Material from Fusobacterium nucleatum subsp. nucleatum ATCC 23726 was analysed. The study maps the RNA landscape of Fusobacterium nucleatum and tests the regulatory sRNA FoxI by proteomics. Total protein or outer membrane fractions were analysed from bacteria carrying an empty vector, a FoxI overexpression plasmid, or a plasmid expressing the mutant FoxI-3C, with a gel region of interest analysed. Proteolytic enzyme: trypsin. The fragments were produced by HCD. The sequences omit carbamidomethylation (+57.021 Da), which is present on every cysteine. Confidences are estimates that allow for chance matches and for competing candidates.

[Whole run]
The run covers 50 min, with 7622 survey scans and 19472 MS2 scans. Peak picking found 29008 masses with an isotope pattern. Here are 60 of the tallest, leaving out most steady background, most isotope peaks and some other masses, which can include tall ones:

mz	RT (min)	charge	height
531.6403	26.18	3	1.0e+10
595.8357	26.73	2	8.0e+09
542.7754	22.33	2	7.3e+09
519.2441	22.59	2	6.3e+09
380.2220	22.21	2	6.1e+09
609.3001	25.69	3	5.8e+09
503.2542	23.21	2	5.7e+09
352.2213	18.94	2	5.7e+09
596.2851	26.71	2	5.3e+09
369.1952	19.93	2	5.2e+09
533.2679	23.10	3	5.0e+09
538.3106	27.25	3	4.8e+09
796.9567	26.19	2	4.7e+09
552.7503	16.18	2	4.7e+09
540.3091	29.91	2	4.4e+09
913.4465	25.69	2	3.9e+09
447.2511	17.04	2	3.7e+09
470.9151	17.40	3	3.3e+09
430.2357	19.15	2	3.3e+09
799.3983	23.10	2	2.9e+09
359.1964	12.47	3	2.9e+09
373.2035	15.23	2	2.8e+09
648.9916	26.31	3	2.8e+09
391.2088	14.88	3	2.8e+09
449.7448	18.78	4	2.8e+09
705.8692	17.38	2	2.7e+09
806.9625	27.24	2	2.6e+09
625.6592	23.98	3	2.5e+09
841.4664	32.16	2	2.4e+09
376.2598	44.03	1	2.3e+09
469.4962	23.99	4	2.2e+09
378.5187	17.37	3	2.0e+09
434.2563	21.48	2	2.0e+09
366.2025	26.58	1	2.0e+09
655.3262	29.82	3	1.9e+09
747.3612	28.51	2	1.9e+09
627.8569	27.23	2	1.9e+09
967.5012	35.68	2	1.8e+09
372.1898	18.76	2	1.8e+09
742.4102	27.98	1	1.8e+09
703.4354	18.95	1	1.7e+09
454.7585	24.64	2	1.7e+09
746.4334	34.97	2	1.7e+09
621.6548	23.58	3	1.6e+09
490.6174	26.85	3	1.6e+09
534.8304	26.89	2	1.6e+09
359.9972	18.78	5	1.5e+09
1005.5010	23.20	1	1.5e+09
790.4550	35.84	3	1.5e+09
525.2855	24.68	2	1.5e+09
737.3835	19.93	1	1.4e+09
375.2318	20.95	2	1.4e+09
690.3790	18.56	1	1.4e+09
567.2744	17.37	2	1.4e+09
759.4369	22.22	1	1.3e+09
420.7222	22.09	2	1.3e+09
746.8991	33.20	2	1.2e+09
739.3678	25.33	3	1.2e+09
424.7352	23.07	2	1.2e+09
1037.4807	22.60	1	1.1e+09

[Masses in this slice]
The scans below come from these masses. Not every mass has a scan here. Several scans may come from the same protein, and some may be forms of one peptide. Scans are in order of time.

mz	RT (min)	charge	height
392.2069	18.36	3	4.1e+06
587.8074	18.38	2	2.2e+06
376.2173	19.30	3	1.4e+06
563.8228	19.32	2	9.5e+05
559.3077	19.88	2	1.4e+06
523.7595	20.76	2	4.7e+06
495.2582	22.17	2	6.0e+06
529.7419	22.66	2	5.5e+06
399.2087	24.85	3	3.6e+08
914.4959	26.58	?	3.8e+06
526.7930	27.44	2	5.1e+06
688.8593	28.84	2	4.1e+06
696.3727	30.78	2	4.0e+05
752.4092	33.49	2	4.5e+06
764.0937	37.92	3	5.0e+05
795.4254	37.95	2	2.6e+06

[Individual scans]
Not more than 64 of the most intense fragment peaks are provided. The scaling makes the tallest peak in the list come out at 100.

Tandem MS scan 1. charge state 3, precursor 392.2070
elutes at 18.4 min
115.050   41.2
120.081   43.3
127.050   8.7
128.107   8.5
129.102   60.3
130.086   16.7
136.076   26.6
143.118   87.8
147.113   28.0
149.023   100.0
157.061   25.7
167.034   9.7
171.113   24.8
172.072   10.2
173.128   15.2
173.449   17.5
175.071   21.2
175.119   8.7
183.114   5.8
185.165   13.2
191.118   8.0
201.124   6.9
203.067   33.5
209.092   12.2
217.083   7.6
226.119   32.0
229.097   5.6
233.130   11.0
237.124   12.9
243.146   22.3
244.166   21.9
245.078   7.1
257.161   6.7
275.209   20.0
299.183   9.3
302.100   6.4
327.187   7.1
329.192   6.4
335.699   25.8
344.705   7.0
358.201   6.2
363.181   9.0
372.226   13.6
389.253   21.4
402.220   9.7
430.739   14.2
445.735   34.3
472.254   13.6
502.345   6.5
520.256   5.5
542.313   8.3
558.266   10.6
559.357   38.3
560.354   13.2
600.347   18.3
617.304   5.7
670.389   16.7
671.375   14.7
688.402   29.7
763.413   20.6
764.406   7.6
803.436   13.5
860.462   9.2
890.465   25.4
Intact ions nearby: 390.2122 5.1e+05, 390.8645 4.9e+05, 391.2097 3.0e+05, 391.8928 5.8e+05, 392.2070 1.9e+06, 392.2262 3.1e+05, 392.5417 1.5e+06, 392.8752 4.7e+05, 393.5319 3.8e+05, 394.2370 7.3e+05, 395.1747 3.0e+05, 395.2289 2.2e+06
What each peak is: 115.050 = b2+, 129.102 = y1-H2O+, 130.086 = y1-NH3+, 147.113 = y1+, 172.072 = b3+, 275.209 = y2+, 302.100 = internal DEG, 335.699 = y6-H2O++, 344.705 = y6++, 372.226 = y3-NH3+, 389.253 = y3+, 402.220 = y7++, 445.735 = y8++, 502.345 = y4+, 559.357 = y5+, 670.389 = y6-H2O+, 671.375 = y6-NH3+, 688.402 = y6+, 803.436 = y7+, 890.465 = y8+
Sequence: GGGLSDEGLNKK (confidence 99%)

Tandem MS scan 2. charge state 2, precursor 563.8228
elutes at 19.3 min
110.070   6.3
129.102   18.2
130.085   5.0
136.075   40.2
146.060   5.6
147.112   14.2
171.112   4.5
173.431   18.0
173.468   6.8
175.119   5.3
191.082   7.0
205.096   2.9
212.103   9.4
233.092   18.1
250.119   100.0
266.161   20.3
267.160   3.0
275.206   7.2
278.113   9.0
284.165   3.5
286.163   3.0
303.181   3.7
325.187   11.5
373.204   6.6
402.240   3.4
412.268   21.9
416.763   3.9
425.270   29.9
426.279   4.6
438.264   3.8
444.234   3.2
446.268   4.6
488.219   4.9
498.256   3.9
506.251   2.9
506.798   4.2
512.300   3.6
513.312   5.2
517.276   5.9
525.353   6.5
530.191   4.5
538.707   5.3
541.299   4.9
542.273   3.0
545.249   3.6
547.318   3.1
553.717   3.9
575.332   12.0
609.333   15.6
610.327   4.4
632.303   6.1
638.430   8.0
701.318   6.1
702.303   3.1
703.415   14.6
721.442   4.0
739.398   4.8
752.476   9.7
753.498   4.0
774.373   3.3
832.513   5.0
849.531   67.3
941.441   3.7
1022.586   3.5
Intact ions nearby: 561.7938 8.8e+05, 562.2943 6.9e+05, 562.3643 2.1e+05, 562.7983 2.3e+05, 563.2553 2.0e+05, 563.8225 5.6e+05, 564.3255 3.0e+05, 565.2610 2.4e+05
What each peak is: 110.070 = imm(H), 129.102 = y1-H2O+, 130.085 = y1-NH3+, 136.075 = imm(Y), 147.112 = y1+, 212.103 = internal PN, 250.119 = a2+, 266.161 = internal HK, 275.206 = y2+, 278.113 = b2+, 325.187 = internal PNL, 412.268 = y3+, 416.763 = y7-NH3++, 425.270 = y7++, 506.798 = y8++, 525.353 = y4+, 575.332 = internal PNLIH, 638.430 = y5+, 752.476 = y6+, 832.513 = y7-NH3+, 849.531 = y7+
Sequence: NYPNLIHKK (confidence 99%)

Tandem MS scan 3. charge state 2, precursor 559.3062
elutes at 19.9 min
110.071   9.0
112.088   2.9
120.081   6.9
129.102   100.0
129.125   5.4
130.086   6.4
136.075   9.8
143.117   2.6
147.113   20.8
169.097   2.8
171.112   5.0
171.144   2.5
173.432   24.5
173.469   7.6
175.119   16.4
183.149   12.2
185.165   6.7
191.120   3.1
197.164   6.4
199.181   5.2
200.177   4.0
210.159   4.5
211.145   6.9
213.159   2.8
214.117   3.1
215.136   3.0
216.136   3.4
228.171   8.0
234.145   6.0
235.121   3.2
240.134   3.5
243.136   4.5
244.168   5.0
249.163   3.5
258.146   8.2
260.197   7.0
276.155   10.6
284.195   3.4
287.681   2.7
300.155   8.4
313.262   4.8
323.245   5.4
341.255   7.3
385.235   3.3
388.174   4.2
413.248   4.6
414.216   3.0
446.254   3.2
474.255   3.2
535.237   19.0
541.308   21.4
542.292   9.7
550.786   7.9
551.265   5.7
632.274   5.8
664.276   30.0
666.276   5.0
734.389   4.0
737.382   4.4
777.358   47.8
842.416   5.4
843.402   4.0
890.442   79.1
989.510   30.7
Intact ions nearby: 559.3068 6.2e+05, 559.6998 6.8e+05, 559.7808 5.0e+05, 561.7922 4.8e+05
What each peak is: 112.088 = imm(R-NH3), 175.119 = y1+, 185.165 = internal VI-CO, 200.177 = a2+, 210.159 = b2-H2O+, 211.145 = b2-NH3+, 213.159 = internal VI, 228.171 = b2+, 243.136 = internal IE, 313.262 = a3+, 323.245 = b3-H2O+, 341.255 = b3+, 535.237 = y4+, 664.276 = y5+, 777.358 = y6+, 890.442 = y7+, 989.510 = y8+
Sequence: KVIIEACER (confidence 99%)

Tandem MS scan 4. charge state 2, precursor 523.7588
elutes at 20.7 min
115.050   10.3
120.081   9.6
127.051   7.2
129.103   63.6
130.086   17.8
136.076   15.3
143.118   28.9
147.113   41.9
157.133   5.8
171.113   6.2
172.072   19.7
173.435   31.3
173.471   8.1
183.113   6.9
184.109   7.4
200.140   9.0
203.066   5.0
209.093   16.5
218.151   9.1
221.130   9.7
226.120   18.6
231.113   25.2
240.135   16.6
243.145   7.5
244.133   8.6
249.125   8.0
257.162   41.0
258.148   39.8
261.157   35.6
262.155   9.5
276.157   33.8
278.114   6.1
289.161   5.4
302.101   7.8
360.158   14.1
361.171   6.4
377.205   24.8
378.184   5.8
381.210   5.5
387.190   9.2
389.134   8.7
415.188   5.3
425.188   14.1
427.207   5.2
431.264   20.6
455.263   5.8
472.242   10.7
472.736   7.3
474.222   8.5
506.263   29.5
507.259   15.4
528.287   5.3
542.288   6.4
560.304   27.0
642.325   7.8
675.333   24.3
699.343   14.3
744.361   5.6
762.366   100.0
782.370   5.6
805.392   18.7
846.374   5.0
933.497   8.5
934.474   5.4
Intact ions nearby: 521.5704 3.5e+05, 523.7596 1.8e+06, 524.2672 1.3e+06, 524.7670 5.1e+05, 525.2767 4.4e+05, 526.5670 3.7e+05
Compared with scan 1, this peptide measures about 128.10 Da lighter. Shared peaks include scan 1's b2+, b3+ and y1+. Shifted by that mass: scan 1's y3+ to 261.157 (y2+ here), y5+ to 431.264 (y4+ here), y6+ to 560.304 (y5+ here), y7+ to 675.333 (y6+ here), y8+ to 762.366 (y7+ here).
What each peak is: 115.050 = b2+, 129.103 = y1-H2O+, 130.086 = y1-NH3+, 147.113 = y1+, 172.072 = b3+, 240.135 = internal GLS-H2O, 243.145 = y2-H2O+, 244.133 = y2-NH3+, 258.148 = internal GLS, 261.157 = y2+, 302.101 = internal DEG, 389.134 = internal SDEG, 431.264 = y4+, 560.304 = y5+, 675.333 = y6+, 744.361 = y7-H2O+, 762.366 = y7+
Sequence: GGGLSDEGLNK (confidence 99%)

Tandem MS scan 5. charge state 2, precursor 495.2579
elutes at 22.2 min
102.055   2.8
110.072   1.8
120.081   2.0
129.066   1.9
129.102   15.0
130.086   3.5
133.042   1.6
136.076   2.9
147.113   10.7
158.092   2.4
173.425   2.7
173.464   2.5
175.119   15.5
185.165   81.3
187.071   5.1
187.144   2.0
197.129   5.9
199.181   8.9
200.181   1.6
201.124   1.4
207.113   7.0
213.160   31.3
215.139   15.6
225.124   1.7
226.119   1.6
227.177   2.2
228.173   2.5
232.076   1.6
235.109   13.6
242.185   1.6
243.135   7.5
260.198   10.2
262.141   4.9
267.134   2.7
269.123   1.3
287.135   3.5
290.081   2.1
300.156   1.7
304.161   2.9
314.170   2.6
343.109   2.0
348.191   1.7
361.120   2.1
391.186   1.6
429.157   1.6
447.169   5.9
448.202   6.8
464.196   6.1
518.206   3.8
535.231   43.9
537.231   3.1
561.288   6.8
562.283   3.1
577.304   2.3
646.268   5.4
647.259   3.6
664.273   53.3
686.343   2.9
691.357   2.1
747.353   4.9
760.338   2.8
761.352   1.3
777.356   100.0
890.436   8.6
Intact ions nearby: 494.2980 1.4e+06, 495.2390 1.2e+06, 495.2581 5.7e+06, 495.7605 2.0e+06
Against scan 3, the neutral mass is about 128.10 Da lighter. Recurring here: scan 3's y1+, y4+, y5+, y6+ and y7+. Shifted by that mass: that scan's b3+ to 213.160 (b2+ here).
What each peak is: 102.055 = imm(E), 133.042 = imm(C(cam)), 158.092 = y1-NH3+, 175.119 = y1+, 185.165 = a2+, 199.181 = internal II-CO, 200.181 = internal II-CO M+1, 213.160 = b2+, 215.139 = internal IE-CO, 225.124 = internal IE-H2O, 227.177 = internal II, 232.076 = internal AC, 243.135 = internal IE, 287.135 = y2-NH3+, 290.081 = internal CE, 304.161 = y2+, 314.170 = internal IEA, 343.109 = internal EAC-H2O, 361.120 = internal EAC, 447.169 = y3-NH3+, 464.196 = y3+, 518.206 = y4-NH3+, 535.231 = y4+, 646.268 = y5-H2O+, 664.273 = y5+, 777.356 = y6+, 890.436 = y7+
Sequence: VIIEACER (confidence 99%)

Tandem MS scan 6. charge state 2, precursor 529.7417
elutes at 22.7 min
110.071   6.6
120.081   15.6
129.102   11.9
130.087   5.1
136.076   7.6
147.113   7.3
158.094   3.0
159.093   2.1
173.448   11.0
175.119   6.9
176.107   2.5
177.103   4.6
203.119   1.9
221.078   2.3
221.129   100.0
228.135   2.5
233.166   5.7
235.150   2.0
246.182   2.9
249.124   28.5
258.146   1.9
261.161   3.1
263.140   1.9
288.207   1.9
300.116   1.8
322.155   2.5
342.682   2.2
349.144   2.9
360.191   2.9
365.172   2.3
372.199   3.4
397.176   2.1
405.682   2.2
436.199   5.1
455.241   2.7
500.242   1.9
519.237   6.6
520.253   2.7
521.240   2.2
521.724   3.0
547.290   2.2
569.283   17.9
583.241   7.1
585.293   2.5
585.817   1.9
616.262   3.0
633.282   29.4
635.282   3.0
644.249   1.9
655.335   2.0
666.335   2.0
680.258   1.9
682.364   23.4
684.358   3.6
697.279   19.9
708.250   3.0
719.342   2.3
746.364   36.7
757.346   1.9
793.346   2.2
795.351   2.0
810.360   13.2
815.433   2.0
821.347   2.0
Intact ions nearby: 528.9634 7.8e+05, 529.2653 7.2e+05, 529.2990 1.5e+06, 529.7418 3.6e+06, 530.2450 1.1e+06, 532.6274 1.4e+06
What each peak is: 120.081 = imm(F), 158.094 = y1-NH3+, 175.119 = y1+, 221.129 = a2+, 228.135 = internal LN, 233.166 = internal FL-CO, 249.124 = b2+, 261.161 = internal FL, 322.155 = y2+, 349.144 = y5++, 372.199 = y3-CH4SO+, 397.176 = y6-NH3++, 405.682 = y6++, 436.199 = y3+, 519.237 = y4-CH4SO+, 583.241 = y4+, 633.282 = y5-CH4SO+, 680.258 = y5-NH3+, 697.279 = y5+, 746.364 = y6-CH4SO+, 793.346 = y6-NH3+, 810.360 = y6+
Sequence: TFLNM[Oxidation]NM[Oxidation]R (confidence 99%)

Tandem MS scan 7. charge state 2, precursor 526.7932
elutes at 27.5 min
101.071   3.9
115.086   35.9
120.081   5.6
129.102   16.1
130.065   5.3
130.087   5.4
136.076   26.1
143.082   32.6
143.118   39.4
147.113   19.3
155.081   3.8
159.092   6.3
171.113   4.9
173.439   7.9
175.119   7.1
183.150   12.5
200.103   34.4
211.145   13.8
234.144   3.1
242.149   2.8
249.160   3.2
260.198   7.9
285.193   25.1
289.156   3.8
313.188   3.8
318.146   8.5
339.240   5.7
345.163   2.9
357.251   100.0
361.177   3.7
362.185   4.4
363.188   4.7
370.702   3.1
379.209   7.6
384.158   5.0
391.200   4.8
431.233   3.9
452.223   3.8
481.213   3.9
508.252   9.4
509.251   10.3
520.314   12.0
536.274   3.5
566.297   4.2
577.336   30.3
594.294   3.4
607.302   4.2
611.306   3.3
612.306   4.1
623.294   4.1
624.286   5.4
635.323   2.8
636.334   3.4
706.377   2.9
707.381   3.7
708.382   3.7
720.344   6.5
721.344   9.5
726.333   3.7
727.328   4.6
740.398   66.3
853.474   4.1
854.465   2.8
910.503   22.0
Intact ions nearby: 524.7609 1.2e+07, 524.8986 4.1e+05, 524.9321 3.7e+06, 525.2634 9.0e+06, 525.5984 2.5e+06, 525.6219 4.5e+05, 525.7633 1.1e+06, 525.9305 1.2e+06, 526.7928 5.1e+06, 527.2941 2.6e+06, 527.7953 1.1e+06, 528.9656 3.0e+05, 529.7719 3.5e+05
What each peak is: 115.086 = a2+, 129.102 = y1-H2O+, 130.087 = y1-NH3+, 136.076 = imm(Y), 143.082 = b2+, 143.118 = internal GI-CO, 147.113 = y1+, 171.113 = internal GI, 183.150 = internal PL-CO, 200.103 = b3+, 211.145 = internal PL, 242.149 = internal AGI, 260.198 = y2+, 285.193 = a4+, 313.188 = b4+, 318.146 = internal GYP, 339.240 = y3-H2O+, 357.251 = y3+, 362.185 = y6-NH3++, 370.702 = y6++, 384.158 = internal YGY, 391.200 = internal GIYG, 481.213 = internal YGYP, 520.314 = y4+, 577.336 = y5+, 740.398 = y6+, 853.474 = y7+, 910.503 = y8+
Sequence: AAGIYGYPLK (confidence 99%)

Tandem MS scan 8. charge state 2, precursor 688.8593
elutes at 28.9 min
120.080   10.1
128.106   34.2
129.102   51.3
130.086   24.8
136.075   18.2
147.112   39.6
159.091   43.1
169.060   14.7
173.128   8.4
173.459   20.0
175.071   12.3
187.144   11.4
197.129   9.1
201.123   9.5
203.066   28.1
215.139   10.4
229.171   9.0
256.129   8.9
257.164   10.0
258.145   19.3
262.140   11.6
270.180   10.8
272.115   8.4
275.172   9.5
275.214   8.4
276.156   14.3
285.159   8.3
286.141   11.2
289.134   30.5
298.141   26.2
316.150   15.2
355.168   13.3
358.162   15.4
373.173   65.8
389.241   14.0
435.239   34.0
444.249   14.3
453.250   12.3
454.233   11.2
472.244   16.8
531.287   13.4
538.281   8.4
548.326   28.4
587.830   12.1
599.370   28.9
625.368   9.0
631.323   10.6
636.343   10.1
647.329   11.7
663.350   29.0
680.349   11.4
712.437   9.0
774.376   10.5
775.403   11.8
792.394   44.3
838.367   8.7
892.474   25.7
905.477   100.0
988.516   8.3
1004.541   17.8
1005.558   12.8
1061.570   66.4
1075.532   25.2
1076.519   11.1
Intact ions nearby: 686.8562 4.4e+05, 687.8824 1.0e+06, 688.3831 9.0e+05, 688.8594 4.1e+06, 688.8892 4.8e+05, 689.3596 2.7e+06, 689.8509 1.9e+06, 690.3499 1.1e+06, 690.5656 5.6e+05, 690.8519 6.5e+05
What each peak is: 129.102 = y1-H2O+, 130.086 = y1-NH3+, 147.112 = y1+, 173.128 = internal SL-CO, 175.071 = a2+, 201.123 = internal SL, 203.066 = b2+, 258.145 = internal SLG, 270.180 = internal LGV, 289.134 = internal CK, 298.141 = b3-H2O+, 316.150 = b3+, 358.162 = internal LED, 373.173 = b4+, 435.239 = y3+, 444.249 = a5+, 453.250 = y7++, 454.233 = b5-H2O+, 472.244 = b5+, 531.287 = y9++, 548.326 = y4+, 587.830 = y10++, 663.350 = y5+, 680.349 = precursor-NH3++, 774.376 = y6-H2O+, 792.394 = y6+, 905.477 = y7+, 1004.541 = y8+, 1061.570 = y9+
Sequence: DSLGVLEDICKK (confidence 99%)

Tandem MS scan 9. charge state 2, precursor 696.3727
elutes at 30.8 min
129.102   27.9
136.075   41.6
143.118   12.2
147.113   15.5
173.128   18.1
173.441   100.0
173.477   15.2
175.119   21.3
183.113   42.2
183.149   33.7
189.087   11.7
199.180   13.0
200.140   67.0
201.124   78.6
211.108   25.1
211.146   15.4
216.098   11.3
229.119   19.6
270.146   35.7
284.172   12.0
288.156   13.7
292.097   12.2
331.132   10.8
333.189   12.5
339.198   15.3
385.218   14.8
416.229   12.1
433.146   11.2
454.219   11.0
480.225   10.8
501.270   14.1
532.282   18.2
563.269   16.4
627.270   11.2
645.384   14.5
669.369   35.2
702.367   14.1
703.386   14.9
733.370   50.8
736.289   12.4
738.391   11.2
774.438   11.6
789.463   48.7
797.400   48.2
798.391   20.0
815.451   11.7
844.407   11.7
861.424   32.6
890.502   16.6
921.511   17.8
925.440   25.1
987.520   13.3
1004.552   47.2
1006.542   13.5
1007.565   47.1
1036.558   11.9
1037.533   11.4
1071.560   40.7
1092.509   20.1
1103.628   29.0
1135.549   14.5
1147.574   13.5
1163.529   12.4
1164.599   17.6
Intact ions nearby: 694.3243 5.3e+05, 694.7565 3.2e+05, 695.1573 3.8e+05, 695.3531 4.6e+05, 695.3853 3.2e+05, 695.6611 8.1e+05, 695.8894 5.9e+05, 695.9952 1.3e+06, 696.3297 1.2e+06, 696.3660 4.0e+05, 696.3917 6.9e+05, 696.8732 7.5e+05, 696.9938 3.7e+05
What each peak is: 129.102 = y1-H2O+, 136.075 = imm(Y), 147.113 = y1+, 200.140 = a2+, 211.108 = b2-NH3+, 284.172 = y2+, 385.218 = y3+, 532.282 = y4+, 645.384 = y5+, 921.511 = y7+, 1036.558 = y8+, 1147.574 = y9-NH3+, 1164.599 = y9+
Sequence: NIQDYLLFTHK (confidence 99%)

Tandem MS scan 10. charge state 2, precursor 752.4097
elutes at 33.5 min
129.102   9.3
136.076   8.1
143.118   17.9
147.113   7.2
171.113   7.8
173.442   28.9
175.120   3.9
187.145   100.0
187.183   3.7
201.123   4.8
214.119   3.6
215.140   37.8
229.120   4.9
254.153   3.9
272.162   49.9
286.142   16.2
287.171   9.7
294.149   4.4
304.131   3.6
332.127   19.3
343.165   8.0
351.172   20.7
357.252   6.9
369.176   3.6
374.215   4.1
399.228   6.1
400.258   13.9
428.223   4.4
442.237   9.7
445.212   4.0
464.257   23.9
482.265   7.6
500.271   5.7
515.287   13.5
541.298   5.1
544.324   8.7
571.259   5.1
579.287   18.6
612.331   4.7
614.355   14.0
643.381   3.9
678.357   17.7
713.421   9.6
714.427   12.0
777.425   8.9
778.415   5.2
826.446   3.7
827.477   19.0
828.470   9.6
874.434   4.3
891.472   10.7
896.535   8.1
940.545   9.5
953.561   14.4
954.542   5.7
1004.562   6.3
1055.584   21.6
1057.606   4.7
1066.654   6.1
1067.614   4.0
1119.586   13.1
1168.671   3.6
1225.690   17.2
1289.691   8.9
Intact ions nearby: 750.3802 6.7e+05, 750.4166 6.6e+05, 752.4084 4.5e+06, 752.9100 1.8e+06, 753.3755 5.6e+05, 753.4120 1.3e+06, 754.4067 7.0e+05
What each peak is: 129.102 = y1-H2O+, 143.118 = internal LG-CO, 147.113 = y1+, 171.113 = internal LG, 187.145 = a2+, 201.123 = internal ID-CO, 214.119 = internal NV, 215.140 = b2+, 229.120 = internal ID, 254.153 = b3-H2O+, 272.162 = b3+, 286.142 = internal GID, 294.149 = y2+, 343.165 = internal DLN, 351.172 = y3+, 399.228 = internal LGID, 400.258 = y4-CH4SO+, 464.257 = y4+, 482.265 = b5-H2O+, 500.271 = b5+, 515.287 = y5-CH4SO+, 579.287 = y5+, 614.355 = y6-CH4SO+, 678.357 = y6+, 713.421 = y7-CH4SO+, 777.425 = y7+, 874.434 = y8-NH3+, 891.472 = y8+, 1004.562 = y9+, 1055.584 = y10-CH4SO+, 1119.586 = y10+, 1168.671 = y11-CH4SO+, 1225.690 = y12-CH4SO+, 1289.691 = y12+
Sequence: TLGIDLNVVDIGM[Oxidation]K (confidence 99%)

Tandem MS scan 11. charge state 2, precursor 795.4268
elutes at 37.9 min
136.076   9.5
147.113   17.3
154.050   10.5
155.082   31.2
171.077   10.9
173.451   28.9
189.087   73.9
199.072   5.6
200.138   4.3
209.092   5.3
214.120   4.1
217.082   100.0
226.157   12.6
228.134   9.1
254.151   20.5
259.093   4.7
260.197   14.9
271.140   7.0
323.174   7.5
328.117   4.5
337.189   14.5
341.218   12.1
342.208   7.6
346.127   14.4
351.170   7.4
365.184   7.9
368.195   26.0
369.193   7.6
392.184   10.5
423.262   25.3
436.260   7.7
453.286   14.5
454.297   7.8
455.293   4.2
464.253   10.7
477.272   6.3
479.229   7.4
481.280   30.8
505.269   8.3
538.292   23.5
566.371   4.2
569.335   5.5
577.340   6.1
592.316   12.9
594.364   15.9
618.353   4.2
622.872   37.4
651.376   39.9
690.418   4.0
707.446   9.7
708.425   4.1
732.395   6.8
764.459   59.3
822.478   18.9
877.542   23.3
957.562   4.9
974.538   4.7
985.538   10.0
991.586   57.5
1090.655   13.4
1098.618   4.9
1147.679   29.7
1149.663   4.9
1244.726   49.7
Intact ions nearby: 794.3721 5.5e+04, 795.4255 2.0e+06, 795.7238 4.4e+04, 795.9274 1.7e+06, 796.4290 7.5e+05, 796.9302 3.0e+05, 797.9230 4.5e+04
What each peak is: 136.076 = imm(Y), 147.113 = y1+, 155.082 = internal PG, 189.087 = a2+, 199.072 = b2-H2O+, 200.138 = internal NI-CO, 214.120 = internal VN, 217.082 = b2+, 228.134 = internal NI, 254.151 = internal PGV, 259.093 = internal EE, 260.197 = y2+, 271.140 = internal GVN, 328.117 = b3-H2O+, 341.218 = internal NII, 346.127 = b3+, 368.195 = internal PGVN, 392.184 = internal LDY, 423.262 = y3+, 481.280 = internal PGVNI, 505.269 = internal ILDY, 538.292 = y4+, 594.364 = internal PGVNII, 622.872 = y11++, 651.376 = y5+, 764.459 = y6+, 877.542 = y7+, 991.586 = y8+, 1090.655 = y9+, 1147.679 = y10+, 1244.726 = y11+
Sequence: SEEPGVNIILDYLK (confidence 99%)

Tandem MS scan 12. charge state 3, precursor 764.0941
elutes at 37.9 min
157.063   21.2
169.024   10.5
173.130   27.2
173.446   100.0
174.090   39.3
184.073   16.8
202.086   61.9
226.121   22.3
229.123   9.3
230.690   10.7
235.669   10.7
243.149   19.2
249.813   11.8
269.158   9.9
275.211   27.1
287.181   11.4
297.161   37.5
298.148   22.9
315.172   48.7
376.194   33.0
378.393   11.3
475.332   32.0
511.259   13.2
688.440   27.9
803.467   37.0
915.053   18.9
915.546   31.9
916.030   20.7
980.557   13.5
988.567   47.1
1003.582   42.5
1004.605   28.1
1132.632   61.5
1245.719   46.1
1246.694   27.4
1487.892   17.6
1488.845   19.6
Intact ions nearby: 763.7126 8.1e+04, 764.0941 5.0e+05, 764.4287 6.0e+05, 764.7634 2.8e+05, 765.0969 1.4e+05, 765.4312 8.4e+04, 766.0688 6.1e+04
What each peak is: 174.090 = a2+, 184.073 = b2-H2O+, 202.086 = b2+, 243.149 = internal NK, 275.211 = y2+, 297.161 = b3-H2O+, 298.148 = b3-NH3+, 315.172 = b3+, 376.194 = internal LFD, 475.332 = y4+, 688.440 = y6+, 803.467 = y7+, 988.567 = y17++, 1003.582 = y9+, 1132.632 = y10+, 1245.719 = y11+
Sequence: NSLFDLINKIESIDNVSIKK (confidence 90%)

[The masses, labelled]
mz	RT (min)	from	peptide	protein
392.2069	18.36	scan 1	GGGLSDEGLNKK	cobT
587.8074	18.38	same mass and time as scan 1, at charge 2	GGGLSDEGLNKK	cobT
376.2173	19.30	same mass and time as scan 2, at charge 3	NYPNLIHKK	cobT
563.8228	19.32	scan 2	NYPNLIHKK	cobT
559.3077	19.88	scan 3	KVIIEACER	cobT
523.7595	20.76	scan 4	GGGLSDEGLNK	cobT
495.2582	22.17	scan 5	VIIEACER	cobT
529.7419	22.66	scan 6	TFLNM[Oxidation]NM[Oxidation]R	cobT
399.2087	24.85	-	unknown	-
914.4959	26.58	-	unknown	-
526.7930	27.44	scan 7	AAGIYGYPLK	cobT
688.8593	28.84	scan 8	DSLGVLEDICKK	cobT
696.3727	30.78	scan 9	NIQDYLLFTHK	cobT
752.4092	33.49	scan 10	TLGIDLNVVDIGM[Oxidation]K	cobT
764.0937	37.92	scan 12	NSLFDLINKIESIDNVSIKK	cobT
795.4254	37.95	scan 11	SEEPGVNIILDYLK	cobT

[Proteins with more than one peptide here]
- Scans 1, 2, 3, 4, 5, 6, 7, 8, 9, 10, 11 and 12: 12 peptides of Nicotinate-nucleotide--dimethylbenzimidazole phosphoribosyltransferase (cobT, D5REF1). These scans cover residues 5-24, 37-58, 107-120, 126-134, 206-217, 219-227, 284-308 and 311-318 of its 354 residues.